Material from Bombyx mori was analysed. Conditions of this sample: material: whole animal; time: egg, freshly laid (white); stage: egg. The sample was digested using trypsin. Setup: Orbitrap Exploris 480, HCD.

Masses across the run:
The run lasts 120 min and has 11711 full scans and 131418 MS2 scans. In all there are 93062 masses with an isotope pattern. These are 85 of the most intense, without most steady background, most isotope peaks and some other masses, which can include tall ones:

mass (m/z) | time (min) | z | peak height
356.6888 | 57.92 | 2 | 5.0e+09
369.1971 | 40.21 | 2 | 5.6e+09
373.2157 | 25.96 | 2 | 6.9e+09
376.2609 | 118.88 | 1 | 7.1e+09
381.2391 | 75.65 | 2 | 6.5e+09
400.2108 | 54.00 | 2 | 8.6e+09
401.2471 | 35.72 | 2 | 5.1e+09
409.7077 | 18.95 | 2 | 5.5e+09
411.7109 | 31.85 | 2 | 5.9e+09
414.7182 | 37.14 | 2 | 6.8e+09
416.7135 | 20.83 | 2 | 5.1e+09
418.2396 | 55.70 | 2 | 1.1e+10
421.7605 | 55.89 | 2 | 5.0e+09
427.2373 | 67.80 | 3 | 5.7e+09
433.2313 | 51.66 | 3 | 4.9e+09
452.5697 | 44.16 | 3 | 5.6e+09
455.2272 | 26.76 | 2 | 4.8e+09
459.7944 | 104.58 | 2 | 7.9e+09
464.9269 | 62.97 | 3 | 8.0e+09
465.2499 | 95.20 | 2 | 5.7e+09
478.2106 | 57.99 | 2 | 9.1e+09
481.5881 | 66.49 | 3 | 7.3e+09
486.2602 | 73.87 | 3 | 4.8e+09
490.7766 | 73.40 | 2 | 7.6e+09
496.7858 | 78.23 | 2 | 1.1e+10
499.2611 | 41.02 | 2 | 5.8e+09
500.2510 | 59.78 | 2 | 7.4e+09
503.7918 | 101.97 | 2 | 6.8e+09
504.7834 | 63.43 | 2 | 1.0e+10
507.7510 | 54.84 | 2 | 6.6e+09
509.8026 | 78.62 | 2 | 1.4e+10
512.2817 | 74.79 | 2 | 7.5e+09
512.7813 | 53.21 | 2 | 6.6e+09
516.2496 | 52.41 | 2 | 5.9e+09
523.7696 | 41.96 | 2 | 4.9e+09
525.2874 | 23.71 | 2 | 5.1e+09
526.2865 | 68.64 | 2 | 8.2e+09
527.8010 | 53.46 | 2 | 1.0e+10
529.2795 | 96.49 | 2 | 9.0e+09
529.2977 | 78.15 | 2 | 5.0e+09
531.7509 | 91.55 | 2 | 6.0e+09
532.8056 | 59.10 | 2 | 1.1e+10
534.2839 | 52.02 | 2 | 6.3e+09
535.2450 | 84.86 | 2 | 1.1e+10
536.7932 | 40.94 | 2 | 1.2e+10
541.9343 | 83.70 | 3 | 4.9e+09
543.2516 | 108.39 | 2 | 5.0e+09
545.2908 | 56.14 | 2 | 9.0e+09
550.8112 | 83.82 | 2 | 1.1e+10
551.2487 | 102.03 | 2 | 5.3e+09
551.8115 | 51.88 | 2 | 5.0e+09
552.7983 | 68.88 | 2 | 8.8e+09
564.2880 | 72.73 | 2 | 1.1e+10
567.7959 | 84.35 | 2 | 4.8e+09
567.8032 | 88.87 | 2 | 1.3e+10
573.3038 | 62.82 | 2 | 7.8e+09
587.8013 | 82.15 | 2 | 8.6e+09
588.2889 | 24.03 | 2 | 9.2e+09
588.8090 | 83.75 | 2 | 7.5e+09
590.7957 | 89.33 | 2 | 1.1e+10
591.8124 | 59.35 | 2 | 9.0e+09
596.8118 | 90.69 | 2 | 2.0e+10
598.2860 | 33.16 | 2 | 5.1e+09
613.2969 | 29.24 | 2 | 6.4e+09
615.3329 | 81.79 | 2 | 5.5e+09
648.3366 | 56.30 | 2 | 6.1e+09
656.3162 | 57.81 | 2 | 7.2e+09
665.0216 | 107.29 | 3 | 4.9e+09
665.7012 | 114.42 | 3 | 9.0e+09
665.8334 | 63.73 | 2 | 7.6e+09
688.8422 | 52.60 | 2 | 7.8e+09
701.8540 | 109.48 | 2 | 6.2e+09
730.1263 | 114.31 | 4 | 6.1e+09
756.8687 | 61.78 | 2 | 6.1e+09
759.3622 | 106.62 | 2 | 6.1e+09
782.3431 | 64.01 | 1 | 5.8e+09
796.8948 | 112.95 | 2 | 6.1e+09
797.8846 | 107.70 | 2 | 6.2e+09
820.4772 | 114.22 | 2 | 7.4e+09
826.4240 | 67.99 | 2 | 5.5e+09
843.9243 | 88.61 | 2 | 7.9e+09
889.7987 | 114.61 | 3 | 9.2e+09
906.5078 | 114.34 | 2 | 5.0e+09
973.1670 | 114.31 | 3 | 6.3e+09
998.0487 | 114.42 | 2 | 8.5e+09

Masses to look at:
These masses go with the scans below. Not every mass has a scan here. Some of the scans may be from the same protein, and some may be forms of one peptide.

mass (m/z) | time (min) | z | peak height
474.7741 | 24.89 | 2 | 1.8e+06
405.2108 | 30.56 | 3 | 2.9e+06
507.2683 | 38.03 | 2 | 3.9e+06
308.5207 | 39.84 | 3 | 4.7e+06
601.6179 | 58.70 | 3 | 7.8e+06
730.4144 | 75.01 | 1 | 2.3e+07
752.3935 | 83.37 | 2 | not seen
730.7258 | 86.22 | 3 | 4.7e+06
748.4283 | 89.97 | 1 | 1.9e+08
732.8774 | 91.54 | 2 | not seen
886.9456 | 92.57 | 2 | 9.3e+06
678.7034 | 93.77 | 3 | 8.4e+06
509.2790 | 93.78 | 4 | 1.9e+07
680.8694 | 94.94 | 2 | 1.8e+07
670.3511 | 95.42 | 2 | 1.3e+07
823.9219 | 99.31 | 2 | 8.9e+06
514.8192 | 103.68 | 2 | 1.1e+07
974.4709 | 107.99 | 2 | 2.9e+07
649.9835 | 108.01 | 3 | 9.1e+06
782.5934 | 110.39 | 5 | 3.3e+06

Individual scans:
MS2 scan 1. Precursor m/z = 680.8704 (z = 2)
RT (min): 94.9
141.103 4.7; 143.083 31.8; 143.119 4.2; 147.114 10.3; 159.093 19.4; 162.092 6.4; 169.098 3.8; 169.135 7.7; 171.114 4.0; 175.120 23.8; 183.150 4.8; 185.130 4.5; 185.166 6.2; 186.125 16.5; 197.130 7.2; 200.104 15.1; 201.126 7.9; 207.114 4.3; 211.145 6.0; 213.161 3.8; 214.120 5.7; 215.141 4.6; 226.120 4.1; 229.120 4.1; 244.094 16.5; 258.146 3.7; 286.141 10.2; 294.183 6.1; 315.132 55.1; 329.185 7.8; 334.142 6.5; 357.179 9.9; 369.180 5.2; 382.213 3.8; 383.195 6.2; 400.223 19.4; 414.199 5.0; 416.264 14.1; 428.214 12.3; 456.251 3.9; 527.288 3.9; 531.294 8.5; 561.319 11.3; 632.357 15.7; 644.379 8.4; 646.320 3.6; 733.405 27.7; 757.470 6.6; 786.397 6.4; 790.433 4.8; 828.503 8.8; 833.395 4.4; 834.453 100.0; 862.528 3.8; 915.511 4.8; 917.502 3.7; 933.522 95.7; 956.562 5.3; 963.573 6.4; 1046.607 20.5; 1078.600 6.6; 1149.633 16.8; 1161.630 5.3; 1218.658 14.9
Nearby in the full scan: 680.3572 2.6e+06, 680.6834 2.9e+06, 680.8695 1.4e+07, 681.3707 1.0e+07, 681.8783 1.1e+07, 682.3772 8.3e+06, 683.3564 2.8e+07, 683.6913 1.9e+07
Assigned peaks: {"b2": 143.083, "imm. W": 159.093, "y1": 175.120, "internal IV-CO": 185.166, "b3": 200.104, "internal VT": 201.126, "internal IV": 213.161, "internal DI": 229.120, "internal AGD": 244.094, "internal GDI": 286.141, "b4": 315.132, "internal AGDI": 357.179, "a5": 400.223, "b5": 428.214, "b6": 527.288, "y4": 561.319, "y5": 632.357, "y6": 733.405, "y7": 834.453, "y8-H2O": 915.511, "y8": 933.522, "y9": 1046.607, "y10": 1161.630, "y11": 1218.658}
Peptide: AAGDIVTTASWLR [99%]
Source protein: Glutamate--cysteine ligase (A0A8R1WIJ7)

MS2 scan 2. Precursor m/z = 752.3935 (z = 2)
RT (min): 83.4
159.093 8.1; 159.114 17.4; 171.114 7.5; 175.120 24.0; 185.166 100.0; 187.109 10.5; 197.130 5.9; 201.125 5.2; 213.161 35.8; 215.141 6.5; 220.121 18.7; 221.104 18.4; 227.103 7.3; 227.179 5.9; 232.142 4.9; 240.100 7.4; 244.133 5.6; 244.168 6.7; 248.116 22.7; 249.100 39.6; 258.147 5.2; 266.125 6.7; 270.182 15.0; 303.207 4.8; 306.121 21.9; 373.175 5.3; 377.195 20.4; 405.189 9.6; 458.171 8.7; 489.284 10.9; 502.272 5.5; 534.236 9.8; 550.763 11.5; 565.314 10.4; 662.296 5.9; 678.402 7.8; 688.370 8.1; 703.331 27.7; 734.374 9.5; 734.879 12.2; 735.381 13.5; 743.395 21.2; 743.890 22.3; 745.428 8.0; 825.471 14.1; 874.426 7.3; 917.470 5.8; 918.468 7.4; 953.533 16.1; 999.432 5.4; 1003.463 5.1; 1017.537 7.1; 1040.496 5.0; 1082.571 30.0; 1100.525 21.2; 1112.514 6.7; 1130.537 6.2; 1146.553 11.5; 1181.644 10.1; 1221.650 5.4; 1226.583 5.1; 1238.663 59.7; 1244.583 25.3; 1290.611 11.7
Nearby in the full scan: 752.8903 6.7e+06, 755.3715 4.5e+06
Assigned peaks: {"y1": 175.120, "b2-H2O": 248.116, "b2-NH3": 249.100, "b2": 266.125, "b3-NH3": 306.121, "b4-NH3": 405.189, "b5-NH3": 534.236, "y4": 565.314, "b6-NH3": 662.296, "y5": 678.402, "y11++": 688.370, "parent-H2O++": 743.395, "parent-NH3++": 743.890, "y6": 825.471, "y7": 953.533, "y8": 1082.571, "y9": 1181.644, "y10-NH3": 1221.650, "y10": 1238.663}
Peptide: QHGVEQFINLYR [99%]
Source protein: Glutamate--cysteine ligase (A0A8R1WIJ7)

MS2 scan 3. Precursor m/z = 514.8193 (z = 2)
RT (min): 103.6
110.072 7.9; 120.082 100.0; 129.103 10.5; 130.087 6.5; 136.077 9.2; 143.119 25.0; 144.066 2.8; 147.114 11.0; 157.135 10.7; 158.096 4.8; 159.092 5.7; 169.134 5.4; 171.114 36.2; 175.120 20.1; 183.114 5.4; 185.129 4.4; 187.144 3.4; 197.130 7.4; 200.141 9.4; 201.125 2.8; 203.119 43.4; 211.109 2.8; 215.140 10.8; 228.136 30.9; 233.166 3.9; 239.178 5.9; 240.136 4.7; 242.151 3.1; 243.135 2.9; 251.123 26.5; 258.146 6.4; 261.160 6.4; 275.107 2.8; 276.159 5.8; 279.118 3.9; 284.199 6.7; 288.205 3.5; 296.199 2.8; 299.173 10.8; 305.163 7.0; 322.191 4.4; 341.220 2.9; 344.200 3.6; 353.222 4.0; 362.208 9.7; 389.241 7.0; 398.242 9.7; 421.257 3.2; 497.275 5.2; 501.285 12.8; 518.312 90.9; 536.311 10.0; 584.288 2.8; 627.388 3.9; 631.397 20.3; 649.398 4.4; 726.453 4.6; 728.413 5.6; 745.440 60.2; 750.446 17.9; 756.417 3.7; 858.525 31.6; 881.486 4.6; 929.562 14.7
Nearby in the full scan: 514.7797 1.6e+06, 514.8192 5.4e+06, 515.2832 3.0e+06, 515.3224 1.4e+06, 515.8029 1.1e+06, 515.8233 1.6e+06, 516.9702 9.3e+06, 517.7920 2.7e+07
Assigned peaks: {"imm. F": 120.082, "a2": 143.119, "internal AI-CO": 157.135, "y1-NH3": 158.096, "internal PV-CO": 169.134, "b2": 171.114, "y1": 175.120, "internal AI": 185.129, "internal PV": 197.130, "internal IN-CO": 200.141, "internal IN": 228.136, "b3": 284.199, "internal AIN": 299.173, "y2-NH3": 305.163, "y2": 322.191, "internal INI": 341.220, "internal PVF": 344.200, "b4": 398.242, "y3": 421.257, "y4-NH3": 501.285, "y4": 518.312, "y5": 631.397, "y6-NH3": 728.413, "y6": 745.440, "y7": 858.525, "y8": 929.562}
Peptide: VAINIPVFR [99%]
Source protein: Glutamate--cysteine ligase (A0A8R1WIJ7)

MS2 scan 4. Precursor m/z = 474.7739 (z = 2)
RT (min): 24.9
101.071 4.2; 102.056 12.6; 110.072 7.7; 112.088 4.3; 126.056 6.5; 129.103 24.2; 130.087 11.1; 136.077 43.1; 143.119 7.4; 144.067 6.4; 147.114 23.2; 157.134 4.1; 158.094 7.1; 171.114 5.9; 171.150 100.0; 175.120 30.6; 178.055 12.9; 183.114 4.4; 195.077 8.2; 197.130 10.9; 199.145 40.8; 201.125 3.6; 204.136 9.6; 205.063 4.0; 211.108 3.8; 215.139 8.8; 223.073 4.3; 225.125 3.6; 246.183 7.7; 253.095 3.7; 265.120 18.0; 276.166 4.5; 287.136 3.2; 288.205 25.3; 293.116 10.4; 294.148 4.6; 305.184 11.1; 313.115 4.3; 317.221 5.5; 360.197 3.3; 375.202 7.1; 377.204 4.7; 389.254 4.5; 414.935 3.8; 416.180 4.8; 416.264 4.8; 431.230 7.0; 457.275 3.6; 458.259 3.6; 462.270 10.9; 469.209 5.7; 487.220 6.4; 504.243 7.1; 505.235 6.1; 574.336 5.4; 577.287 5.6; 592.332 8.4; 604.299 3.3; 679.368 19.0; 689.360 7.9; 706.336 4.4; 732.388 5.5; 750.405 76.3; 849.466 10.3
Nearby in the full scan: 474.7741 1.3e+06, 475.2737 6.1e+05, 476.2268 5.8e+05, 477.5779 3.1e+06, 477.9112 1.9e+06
Assigned peaks: {"y1-H2O": 129.103, "y1-NH3": 130.087, "internal VA-CO": 143.119, "y1": 147.114, "internal VA": 171.114, "a2": 171.150, "b2": 199.145, "y2": 246.183, "y3": 317.221, "y6": 592.332, "y7": 679.368, "y8-H2O": 732.388, "y8": 750.405, "y9": 849.466}
Peptide: VVASSSTAVK [99%]
Source protein: GTP cyclohydrolase 1 feedback regulatory protein (A0A8R2HN90)

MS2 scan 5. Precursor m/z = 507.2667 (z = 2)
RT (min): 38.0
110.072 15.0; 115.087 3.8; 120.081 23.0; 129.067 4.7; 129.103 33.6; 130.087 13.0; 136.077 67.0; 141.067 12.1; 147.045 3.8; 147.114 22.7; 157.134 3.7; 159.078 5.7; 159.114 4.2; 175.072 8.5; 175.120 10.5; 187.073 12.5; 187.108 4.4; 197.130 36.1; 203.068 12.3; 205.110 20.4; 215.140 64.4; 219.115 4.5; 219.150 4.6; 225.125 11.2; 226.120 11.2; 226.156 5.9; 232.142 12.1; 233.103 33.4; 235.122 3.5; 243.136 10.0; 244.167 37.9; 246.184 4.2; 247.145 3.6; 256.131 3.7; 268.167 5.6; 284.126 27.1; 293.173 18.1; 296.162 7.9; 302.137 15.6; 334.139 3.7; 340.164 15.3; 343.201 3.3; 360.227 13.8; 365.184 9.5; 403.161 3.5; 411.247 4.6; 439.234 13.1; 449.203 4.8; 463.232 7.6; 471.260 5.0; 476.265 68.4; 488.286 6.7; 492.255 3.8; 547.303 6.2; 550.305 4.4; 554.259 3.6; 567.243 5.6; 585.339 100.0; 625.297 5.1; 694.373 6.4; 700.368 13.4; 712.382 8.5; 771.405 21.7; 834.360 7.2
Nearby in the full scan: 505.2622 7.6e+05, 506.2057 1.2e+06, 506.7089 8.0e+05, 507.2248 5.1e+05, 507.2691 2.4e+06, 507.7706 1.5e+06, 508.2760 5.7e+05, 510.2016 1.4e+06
Assigned peaks: {"y1-H2O": 129.103, "y1-NH3": 130.087, "y1": 147.114, "a2": 215.140, "b2-H2O": 225.125, "b2": 243.136, "y2": 246.184, "internal ADP": 284.126, "y5++": 293.173, "b3-H2O": 296.162, "internal PQN": 340.164, "y3-NH3": 343.201, "y3": 360.227, "internal PQNV": 439.234, "y4-NH3": 471.260, "y4": 488.286, "y5": 585.339, "y6": 700.368, "y7": 771.405}
Peptide: ELADPQNVK [90%]
Source protein: Glutamate--cysteine ligase (A0A8R1WIJ7)

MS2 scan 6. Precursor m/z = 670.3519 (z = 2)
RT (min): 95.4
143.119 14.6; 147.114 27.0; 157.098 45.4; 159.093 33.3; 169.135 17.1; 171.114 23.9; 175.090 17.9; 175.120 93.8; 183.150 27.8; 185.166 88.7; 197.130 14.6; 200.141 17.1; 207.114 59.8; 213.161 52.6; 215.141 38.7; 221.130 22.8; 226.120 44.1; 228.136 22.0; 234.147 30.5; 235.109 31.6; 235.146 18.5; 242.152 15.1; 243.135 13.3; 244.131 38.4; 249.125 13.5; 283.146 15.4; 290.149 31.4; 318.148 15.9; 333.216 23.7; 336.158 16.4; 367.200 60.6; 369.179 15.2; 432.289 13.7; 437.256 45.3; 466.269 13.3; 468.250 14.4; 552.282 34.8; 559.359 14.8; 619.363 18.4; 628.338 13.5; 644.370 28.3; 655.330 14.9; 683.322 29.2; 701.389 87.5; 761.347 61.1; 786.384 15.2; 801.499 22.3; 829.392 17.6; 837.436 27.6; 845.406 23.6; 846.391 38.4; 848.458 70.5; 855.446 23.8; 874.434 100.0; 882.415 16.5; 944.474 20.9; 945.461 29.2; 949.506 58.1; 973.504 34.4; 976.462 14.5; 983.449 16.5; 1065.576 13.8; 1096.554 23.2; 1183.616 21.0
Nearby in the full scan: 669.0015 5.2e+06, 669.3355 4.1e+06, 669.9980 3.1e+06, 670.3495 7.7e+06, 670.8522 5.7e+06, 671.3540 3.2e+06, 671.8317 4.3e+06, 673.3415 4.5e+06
Assigned peaks: {"y1": 147.114, "b2": 157.098, "b3-H2O": 226.120, "y2": 234.147, "b3": 244.131, "internal SFT-H2O": 318.148, "y3": 333.216, "internal SFT": 336.158, "internal GPDV": 369.179, "y4": 432.289, "y6": 644.370, "y7": 701.389, "y8": 848.458, "y9": 949.506, "y11": 1183.616}
Peptide: GVSFTFGPDVVSK [99%]
Source protein: a variant or close relative of Serine/threonine-protein phosphatase (733020, Q1HPL5)

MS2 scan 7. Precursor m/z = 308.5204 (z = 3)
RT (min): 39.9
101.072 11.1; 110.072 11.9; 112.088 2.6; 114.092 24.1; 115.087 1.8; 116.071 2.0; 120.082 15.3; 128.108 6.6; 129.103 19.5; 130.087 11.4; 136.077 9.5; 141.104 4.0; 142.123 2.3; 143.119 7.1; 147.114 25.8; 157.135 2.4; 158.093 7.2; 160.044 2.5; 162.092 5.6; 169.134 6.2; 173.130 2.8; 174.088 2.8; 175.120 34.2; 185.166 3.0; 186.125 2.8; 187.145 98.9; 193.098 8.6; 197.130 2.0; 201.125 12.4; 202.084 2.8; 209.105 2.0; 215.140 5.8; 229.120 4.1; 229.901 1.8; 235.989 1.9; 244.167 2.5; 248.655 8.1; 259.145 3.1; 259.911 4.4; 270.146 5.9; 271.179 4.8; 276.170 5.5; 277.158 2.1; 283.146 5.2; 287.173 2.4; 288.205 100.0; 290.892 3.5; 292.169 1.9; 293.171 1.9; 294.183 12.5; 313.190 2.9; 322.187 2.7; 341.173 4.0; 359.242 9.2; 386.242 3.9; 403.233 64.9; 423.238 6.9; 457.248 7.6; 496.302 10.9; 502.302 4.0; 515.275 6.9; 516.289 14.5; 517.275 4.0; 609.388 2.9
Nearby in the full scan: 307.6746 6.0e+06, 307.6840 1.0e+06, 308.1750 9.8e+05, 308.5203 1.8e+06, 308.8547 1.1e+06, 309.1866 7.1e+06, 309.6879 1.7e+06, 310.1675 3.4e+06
Assigned peaks: {"imm. H": 110.072, "imm. R-NH3": 112.088, "y1-NH3": 158.093, "y1": 175.120, "y4++": 248.655, "y2-NH3": 271.179, "a3": 287.173, "y2": 288.205, "internal LHA": 322.187, "y3": 359.242, "y4": 496.302, "y5": 609.388}
Peptide: INSLHALR [98%]
Source protein: Renin receptor (101742360, A0A8R2DM78)

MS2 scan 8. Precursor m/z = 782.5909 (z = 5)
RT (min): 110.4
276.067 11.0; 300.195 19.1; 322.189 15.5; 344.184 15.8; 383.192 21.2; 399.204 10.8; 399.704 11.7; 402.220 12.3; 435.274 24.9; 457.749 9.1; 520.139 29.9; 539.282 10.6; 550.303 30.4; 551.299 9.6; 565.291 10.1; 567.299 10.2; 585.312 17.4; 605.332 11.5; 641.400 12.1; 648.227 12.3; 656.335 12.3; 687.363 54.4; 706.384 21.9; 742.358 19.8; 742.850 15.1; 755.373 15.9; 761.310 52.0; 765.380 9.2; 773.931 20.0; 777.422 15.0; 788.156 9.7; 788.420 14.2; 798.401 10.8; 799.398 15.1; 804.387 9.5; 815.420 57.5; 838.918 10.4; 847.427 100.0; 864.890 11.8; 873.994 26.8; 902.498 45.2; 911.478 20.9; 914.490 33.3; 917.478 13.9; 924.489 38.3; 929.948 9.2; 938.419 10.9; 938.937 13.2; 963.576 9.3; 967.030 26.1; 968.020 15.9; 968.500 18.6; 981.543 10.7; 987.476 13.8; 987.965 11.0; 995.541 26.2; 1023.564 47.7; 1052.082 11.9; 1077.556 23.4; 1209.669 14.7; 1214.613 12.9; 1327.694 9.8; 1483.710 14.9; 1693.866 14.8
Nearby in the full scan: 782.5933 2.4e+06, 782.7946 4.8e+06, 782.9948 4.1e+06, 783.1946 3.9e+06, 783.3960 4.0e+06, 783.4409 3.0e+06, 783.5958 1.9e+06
Assigned peaks: {"internal C[+57.0215]D": 276.067, "y2": 322.189, "y5++": 344.184, "y6-H2O++": 399.204, "y6-NH3++": 399.704, "b3": 402.220, "y3": 435.274, "y7++": 457.749, "internal C[+57.0215]DED": 520.139, "y8++": 539.282, "y4": 550.303, "y14+++": 565.291, "y10++": 656.335, "y5": 687.363, "y12++": 742.358, "b6": 761.310, "y6-NH3": 798.401, "y6": 815.420, "y14-NH3++": 838.918, "y14++": 847.427, "b14++": 864.890, "y15++": 911.478, "y7": 914.490, "y16++": 968.020, "b16++": 987.965, "y8": 1077.556, "y12": 1483.710}
Peptide: LKC[+57.0215]DEDPPHLYMQTFVLKPLGDSFYVQHDIFR [99%]
Source protein: NTF2-related export protein (A0A8R2AG28)

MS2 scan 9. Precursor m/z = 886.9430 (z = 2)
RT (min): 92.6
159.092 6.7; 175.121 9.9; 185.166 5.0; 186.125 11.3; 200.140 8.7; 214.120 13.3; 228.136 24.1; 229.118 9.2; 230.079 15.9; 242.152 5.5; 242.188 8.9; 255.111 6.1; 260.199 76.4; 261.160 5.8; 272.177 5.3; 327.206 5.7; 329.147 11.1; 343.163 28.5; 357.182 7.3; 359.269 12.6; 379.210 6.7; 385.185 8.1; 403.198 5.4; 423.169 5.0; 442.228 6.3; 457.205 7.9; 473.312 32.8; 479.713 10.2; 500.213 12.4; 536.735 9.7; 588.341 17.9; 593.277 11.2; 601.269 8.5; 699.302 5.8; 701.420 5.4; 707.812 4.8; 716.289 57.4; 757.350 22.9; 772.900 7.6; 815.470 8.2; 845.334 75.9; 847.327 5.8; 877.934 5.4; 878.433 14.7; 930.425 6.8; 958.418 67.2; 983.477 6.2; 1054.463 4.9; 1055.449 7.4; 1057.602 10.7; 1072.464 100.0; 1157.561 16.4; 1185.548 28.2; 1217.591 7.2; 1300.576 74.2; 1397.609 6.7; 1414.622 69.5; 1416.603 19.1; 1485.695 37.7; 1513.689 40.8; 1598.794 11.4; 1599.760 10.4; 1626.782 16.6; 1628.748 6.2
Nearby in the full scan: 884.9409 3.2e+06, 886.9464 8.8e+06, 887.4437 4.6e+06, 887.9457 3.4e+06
Assigned peaks: {"internal NV-CO": 186.125, "internal LN-CO": 200.140, "internal NV": 214.120, "internal LN": 228.136, "internal ID": 229.118, "internal DN": 230.079, "y2-H2O": 242.188, "y2": 260.199, "internal NVI": 327.206, "internal DNV": 329.147, "internal NID": 343.163, "internal ELN": 357.182, "y3": 359.269, "b3": 385.185, "b7++": 423.169, "internal NIDN": 457.205, "y4": 473.312, "b8++": 479.713, "b4": 500.213, "b9++": 536.735, "y5": 588.341, "b10++": 593.277, "b5": 601.269, "b12-NH3++": 699.302, "y6": 701.420, "b12++": 707.812, "b6": 716.289, "b13++": 757.350, "y13++": 772.900, "y7": 815.470, "b7": 845.334, "parent-H2O++": 877.934, "parent-NH3++": 878.433, "a8": 930.425, "b8": 958.418, "b9-H2O": 1054.463, "y9": 1057.602, "b9": 1072.464, "b10": 1185.548, "b11": 1300.576, "b12": 1414.622, "a13": 1485.695, "b13": 1513.689, "b14": 1626.782}
Peptide: [+42.0106]-ADRDTDELNIDNVIK [99%]
Source protein: Serine/threonine-protein phosphatase (733020, Q1HPL5)

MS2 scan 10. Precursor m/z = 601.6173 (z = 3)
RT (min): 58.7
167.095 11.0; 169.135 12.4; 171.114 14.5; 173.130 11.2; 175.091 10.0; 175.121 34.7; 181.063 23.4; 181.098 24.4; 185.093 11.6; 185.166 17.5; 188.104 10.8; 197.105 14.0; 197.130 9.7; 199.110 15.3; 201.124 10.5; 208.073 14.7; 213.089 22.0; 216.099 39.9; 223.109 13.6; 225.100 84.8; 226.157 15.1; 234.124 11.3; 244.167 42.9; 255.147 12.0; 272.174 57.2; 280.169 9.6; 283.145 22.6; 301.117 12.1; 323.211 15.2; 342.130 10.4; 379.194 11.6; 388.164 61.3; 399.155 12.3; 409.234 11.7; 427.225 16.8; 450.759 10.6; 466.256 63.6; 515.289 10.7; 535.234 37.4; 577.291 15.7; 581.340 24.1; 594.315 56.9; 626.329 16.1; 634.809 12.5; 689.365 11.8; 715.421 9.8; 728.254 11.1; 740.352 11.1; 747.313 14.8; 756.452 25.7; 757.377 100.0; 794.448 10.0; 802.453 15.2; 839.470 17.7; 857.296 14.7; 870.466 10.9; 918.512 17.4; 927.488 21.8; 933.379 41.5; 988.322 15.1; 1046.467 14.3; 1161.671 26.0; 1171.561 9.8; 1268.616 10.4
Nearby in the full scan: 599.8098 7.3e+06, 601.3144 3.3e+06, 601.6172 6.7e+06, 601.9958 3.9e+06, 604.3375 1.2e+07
Assigned peaks: {"internal GI": 171.114, "y1": 175.121, "internal PD-CO": 185.093, "a2": 197.105, "internal PD": 213.089, "b2": 225.100, "y2-NH3": 255.147, "y2": 272.174, "internal PDE": 342.130, "y6++": 379.194, "b3": 388.164, "internal PDEG": 399.155, "y3": 409.234, "y7-NH3++": 427.225, "y4": 466.256, "b4": 535.234, "y5-NH3": 577.291, "y5": 594.315, "y11++": 634.809, "y6-NH3": 740.352, "b6": 747.313, "y6": 757.377, "y7": 870.466, "y8": 927.488, "b8": 933.379, "b9": 1046.467, "y10": 1171.561, "y11": 1268.616}
Peptide: SHYFPDEGIYQGHPR [99%]
Source protein: Glutamate--cysteine ligase (A0A8R1WIJ7)

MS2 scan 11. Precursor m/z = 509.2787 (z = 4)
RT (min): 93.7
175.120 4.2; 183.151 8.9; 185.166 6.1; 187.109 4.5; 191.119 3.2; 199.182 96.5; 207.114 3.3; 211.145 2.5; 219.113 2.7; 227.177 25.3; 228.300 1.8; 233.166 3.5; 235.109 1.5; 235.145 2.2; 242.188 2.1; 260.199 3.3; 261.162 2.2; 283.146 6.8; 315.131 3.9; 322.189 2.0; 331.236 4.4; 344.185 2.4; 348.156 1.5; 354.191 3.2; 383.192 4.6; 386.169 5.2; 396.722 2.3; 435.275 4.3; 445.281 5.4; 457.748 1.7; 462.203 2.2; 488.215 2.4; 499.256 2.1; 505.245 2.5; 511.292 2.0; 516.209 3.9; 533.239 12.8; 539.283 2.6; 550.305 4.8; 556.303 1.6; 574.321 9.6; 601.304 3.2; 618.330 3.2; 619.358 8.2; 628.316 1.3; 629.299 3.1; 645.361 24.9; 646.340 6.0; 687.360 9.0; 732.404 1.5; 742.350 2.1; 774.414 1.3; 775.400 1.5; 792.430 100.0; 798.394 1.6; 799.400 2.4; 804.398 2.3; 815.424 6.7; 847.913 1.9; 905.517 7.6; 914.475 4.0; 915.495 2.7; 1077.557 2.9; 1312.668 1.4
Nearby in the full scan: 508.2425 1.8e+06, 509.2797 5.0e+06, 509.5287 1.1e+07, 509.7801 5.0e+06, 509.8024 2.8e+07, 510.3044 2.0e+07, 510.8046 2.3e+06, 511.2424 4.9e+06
Compared with scan 8, the neutral mass is about 1874.83 Da lighter. The peaks in common include scan 8's y5, y5++, y6, y7, y7++, y8, y8++ and y12++.
Assigned peaks: {"y1": 175.120, "a2": 185.166, "b4-NH3++": 211.145, "y2": 322.189, "y5++": 344.185, "y3": 435.275, "y7++": 457.748, "y8++": 539.283, "y4": 550.305, "y5": 687.360, "y12++": 742.350, "y6-NH3": 798.394, "y6": 815.424, "y7": 914.475, "y8": 1077.557}
Peptide: VLKPLGDSFYVQHDIFR [90%]
Source protein: NTF2-related export protein (A0A8R2AG28)

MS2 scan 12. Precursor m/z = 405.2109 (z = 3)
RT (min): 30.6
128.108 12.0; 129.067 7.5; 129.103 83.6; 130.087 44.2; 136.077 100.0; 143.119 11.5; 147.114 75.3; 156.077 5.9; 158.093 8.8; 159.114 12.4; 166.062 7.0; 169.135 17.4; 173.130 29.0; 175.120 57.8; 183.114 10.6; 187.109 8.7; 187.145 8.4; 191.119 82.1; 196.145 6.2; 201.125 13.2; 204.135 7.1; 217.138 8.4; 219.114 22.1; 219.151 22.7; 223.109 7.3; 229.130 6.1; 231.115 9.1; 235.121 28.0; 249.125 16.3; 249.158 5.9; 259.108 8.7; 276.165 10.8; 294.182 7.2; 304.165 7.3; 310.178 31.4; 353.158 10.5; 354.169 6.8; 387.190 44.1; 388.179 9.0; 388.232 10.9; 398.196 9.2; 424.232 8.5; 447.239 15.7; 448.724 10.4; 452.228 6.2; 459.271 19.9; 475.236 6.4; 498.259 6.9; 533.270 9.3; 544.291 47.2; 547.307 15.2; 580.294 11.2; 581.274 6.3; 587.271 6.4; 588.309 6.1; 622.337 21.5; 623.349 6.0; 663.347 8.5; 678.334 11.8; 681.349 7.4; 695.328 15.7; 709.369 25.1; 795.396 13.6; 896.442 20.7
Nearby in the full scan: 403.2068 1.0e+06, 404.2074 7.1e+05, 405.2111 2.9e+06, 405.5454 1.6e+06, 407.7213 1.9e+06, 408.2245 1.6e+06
Assigned peaks: {"y1-H2O": 129.103, "y1-NH3": 130.087, "imm. Y": 136.077, "y1": 147.114, "internal VT-CO": 173.130, "internal VT-H2O": 183.114, "a2": 191.119, "internal VT": 201.125, "b2": 219.114, "internal HP": 235.121, "y2": 310.178, "internal TNH": 353.158, "y6++": 398.196, "y3": 447.239, "y7++": 448.724, "internal VTNH": 452.228, "y8++": 498.259, "b5": 533.270, "y4": 544.291, "y5": 681.349, "y6": 795.396, "y7": 896.442}
Peptide: AFVTNHPHYK [99%]
Source protein: Glutamate--cysteine ligase (A0A8R1WIJ7)

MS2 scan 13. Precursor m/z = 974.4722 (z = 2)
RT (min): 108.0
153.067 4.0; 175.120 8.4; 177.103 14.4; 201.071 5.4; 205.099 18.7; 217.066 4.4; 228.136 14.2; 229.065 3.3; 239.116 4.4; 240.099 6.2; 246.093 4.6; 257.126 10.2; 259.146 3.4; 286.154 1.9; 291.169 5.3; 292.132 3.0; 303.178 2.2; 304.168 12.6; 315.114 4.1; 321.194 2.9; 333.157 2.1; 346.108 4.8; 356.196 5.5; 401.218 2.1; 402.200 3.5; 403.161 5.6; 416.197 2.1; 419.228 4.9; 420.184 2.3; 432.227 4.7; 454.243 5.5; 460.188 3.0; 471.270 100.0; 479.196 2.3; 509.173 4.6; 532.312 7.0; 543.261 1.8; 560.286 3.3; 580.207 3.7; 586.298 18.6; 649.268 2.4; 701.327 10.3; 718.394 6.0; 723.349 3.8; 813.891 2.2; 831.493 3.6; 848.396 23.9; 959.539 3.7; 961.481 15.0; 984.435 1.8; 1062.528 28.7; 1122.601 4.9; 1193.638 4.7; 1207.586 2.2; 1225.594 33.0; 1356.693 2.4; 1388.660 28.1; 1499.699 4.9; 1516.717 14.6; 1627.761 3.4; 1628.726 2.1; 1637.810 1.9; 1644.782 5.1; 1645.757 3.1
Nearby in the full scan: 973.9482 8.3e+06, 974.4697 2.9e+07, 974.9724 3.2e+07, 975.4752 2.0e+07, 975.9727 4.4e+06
Assigned peaks: {"y1": 175.120, "a2": 177.103, "b2": 205.099, "internal VQ": 228.136, "internal QQ": 257.126, "b3-H2O": 286.154, "internal QY": 292.132, "y2": 303.178, "b3": 304.168, "internal VQQ": 356.196, "b4": 432.227, "y4-NH3": 454.243, "y4": 471.270, "b5-NH3": 543.261, "b5": 560.286, "y5": 586.298, "y6": 701.327, "b6": 723.349, "y13-H2O++": 813.891, "y7": 848.396, "y8": 961.481, "y9": 1062.528, "y10-H2O": 1207.586, "y10": 1225.594, "y11": 1388.660, "y12-NH3": 1499.699, "y12": 1516.717, "b14-H2O": 1627.761, "b14-NH3": 1628.726, "y13": 1644.782, "b14": 1645.757}
Peptide: GFVQQYYTLFDDPAQR [99%]
Source protein: NTF2-related export protein (A0A8R2AG28)

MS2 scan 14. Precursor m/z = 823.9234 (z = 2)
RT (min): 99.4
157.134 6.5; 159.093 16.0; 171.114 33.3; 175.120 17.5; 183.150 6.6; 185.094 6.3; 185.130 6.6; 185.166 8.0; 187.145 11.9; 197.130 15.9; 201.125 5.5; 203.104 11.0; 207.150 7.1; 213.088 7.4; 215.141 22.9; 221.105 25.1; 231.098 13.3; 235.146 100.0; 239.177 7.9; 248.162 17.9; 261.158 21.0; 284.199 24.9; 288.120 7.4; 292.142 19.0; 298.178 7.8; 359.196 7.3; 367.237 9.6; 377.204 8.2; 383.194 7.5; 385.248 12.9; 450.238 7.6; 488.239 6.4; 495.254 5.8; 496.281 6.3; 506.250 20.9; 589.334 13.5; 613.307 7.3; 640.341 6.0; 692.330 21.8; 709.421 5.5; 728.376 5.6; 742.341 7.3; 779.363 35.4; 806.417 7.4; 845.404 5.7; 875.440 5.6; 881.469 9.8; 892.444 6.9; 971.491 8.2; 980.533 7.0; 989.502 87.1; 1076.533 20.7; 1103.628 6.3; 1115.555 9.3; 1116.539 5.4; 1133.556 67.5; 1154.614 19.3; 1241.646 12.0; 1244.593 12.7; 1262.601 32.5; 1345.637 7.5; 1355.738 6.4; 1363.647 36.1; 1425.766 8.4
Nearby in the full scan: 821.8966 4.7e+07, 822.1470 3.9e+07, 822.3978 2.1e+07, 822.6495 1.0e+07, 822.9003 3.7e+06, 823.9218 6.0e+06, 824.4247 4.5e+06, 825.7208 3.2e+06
Assigned peaks: {"imm. W": 159.093, "b2": 171.114, "internal SP": 185.094, "internal LT-CO": 187.145, "internal LT-H2O": 197.130, "internal LS": 201.125, "internal TE-CO": 203.104, "internal TE-H2O": 213.088, "internal LT": 215.141, "internal TE": 231.098, "y2": 248.162, "b3": 284.199, "internal TEG": 288.120, "internal SPL": 298.178, "y3-H2O": 359.196, "b4-H2O": 367.237, "y3": 377.204, "b4": 385.248, "y4-H2O": 488.239, "y8++": 495.254, "b5-H2O": 496.281, "y4": 506.250, "internal PLSWE": 613.307, "b7-H2O": 640.341, "y5": 692.330, "internal PLSWEE": 742.341, "y6": 779.363, "y7": 892.444, "y8-H2O": 971.491, "y8": 989.502, "y9": 1076.533, "y10-H2O": 1115.555, "y10-NH3": 1116.539, "y10": 1133.556, "y11-H2O": 1244.593, "y11": 1262.601, "y12-H2O": 1345.637, "y12": 1363.647}
Peptide: GLLTEGSPLSWEETK [99%]
Source protein: Glutamate--cysteine ligase (A0A8R1WIJ7)

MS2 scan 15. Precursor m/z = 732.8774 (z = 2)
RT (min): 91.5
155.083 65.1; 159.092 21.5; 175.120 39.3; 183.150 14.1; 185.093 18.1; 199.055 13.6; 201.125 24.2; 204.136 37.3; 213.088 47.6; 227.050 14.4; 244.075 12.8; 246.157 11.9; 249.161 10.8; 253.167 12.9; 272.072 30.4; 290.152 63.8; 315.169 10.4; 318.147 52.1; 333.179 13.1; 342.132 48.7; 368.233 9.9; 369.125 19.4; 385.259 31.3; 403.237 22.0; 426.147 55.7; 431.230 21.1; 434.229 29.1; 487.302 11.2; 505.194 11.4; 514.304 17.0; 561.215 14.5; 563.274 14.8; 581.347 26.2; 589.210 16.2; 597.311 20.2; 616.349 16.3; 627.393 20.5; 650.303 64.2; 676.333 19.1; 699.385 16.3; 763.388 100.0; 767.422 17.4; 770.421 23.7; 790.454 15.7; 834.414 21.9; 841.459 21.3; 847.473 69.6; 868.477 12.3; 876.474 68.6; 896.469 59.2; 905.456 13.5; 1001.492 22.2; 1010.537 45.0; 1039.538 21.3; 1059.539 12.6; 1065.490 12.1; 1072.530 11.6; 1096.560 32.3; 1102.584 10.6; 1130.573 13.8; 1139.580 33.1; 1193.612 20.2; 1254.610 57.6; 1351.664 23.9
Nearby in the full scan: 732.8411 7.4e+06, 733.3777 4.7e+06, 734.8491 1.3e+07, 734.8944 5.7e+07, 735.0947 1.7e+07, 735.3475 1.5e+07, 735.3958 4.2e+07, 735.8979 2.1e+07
Assigned peaks: {"y1": 175.120, "a2": 183.150, "internal PDE": 342.132, "y3-NH3": 368.233, "y3": 385.259, "internal PDEY": 505.194, "y4": 514.304, "y5": 627.393, "y11++": 676.333, "y6": 790.454, "y7": 847.473, "y8": 1010.537, "y9": 1139.580, "y10": 1254.610, "y11": 1351.664}
Peptide: IPDEYGYLEPIR [99%]
Source protein: Protein Skeletor (A0A8R2RB11)

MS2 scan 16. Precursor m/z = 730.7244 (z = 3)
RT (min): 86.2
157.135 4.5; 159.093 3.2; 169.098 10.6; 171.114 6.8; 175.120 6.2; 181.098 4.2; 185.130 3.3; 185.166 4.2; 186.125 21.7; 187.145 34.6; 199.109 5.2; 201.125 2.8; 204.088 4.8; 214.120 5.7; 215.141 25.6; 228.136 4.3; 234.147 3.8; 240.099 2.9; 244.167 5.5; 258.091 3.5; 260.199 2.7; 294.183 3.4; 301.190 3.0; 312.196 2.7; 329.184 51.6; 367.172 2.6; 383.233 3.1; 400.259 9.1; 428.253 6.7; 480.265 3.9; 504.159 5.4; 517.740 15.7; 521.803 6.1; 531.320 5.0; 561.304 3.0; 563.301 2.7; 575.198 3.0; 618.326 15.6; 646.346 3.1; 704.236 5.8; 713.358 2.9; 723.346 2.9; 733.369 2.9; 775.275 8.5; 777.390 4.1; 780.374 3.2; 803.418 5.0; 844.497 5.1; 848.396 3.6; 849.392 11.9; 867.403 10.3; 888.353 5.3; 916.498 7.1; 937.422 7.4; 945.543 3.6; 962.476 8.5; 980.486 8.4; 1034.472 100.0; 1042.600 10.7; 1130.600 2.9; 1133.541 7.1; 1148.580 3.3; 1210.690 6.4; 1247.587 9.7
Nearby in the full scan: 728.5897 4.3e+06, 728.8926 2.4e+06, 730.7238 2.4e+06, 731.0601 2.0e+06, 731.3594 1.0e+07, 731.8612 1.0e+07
Assigned peaks: {"y2": 234.147, "b4": 367.172, "b5": 480.265, "y11++": 521.803, "y6": 561.304, "y7": 618.326, "b7": 723.346, "b8": 780.374, "y9": 844.497, "b9-H2O": 849.392, "b9": 867.403, "y10": 945.543, "b10-H2O": 962.476, "b10": 980.486, "y11": 1042.600, "b12": 1148.580, "y13": 1210.690}
Peptide: TAHGIQDGSIPAPTLLGGGNVSK [99%]
Source protein: Glutamate--cysteine ligase (A0A8R1WIJ7)

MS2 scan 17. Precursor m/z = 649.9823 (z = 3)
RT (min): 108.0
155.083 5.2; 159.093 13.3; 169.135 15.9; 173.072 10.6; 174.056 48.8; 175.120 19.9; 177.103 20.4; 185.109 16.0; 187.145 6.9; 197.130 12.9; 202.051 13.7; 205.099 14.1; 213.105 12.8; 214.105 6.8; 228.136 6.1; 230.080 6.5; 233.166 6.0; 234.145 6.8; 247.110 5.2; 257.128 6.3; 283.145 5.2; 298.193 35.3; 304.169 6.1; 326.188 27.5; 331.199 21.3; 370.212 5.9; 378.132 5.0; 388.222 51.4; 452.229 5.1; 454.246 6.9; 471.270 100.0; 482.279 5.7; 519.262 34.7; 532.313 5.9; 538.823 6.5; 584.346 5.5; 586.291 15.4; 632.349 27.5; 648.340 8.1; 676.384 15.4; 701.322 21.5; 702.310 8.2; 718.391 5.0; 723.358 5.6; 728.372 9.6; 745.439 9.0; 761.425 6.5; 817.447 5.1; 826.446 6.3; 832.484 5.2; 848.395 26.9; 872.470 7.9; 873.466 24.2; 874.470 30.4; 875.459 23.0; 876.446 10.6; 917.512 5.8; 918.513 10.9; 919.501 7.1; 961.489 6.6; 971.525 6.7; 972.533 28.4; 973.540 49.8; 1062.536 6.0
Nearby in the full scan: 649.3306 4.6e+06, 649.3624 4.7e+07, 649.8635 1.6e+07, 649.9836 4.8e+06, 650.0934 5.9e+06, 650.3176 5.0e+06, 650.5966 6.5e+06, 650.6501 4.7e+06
The same neutral mass as scan 13, at another charge and at about the same time. Recurring here: scan 13's b6, y1, y4, y5, y6, y7, y8 and y9.
Assigned peaks: {"y1": 175.120, "a2": 177.103, "b2": 205.099, "b3": 304.169, "internal FDD": 378.132, "y4-NH3": 454.246, "y4": 471.270, "internal VQQY": 519.262, "y5": 586.291, "y6": 701.322, "b6": 723.358, "y7": 848.395, "y8": 961.489, "y9": 1062.536}
Peptide: GFVQQYYTLFDDPAQR [99%]
Source protein: NTF2-related export protein (A0A8R2AG28)

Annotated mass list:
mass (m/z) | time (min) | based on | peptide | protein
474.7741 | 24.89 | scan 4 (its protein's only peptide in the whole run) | VVASSSTAVK | GTP cyclohydrolase 1 feedback regulatory protein (A0A8R2HN90) (rests on one peptide)
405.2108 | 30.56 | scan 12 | AFVTNHPHYK | Glutamate--cysteine ligase (A0A8R1WIJ7)
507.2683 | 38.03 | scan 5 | ELADPQNVK | Glutamate--cysteine ligase (A0A8R1WIJ7)
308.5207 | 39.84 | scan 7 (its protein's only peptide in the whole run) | INSLHALR | Renin receptor (A0A8R2DM78) (rests on one peptide)
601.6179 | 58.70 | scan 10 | SHYFPDEGIYQGHPR | Glutamate--cysteine ligase (A0A8R1WIJ7)
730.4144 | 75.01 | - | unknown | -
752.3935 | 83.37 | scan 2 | QHGVEQFINLYR | Glutamate--cysteine ligase (A0A8R1WIJ7)
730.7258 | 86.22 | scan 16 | TAHGIQDGSIPAPTLLGGGNVSK | Glutamate--cysteine ligase (A0A8R1WIJ7)
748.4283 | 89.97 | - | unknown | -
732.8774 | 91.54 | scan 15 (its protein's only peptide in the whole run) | IPDEYGYLEPIR | Protein Skeletor (A0A8R2RB11) (rests on one peptide)
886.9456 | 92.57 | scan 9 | [+42.0106]-ADRDTDELNIDNVIK | Serine/threonine-protein phosphatase (Q1HPL5)
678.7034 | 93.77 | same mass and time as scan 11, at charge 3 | VLKPLGDSFYVQHDIFR | NTF2-related export protein (A0A8R2AG28)
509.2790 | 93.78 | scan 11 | VLKPLGDSFYVQHDIFR | NTF2-related export protein (A0A8R2AG28)
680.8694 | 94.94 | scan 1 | AAGDIVTTASWLR | Glutamate--cysteine ligase (A0A8R1WIJ7)
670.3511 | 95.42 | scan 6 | GVSFTFGPDVVSK | a variant or close relative of Serine/threonine-protein phosphatase (Q1HPL5)
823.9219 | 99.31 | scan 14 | GLLTEGSPLSWEETK | Glutamate--cysteine ligase (A0A8R1WIJ7)
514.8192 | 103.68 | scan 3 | VAINIPVFR | Glutamate--cysteine ligase (A0A8R1WIJ7)
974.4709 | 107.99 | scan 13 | GFVQQYYTLFDDPAQR | NTF2-related export protein (A0A8R2AG28)
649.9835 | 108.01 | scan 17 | GFVQQYYTLFDDPAQR | NTF2-related export protein (A0A8R2AG28)
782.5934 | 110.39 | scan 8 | LKC[+57.0215]DEDPPHLYMQTFVLKPLGDSFYVQHDIFR | NTF2-related export protein (A0A8R2AG28)

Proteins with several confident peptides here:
- Scans 1, 2, 3, 5, 10, 12, 14 and 16: 8 peptides of Glutamate--cysteine ligase (A0A8R1WIJ7). These scans cover residues 38-52, 60-71, 118-126, 207-221, 237-245, 591-613 and 629-651 of its 669 residues.
- Scans 6 and 9: 2 peptides of Serine/threonine-protein phosphatase (733020, Q1HPL5) or of its close relatives.
- Scans 8, 11, 13 and 17: 3 peptides of NTF2-related export protein (A0A8R2AG28). These scans cover residues 13-28 and 92-123 of its 130 residues.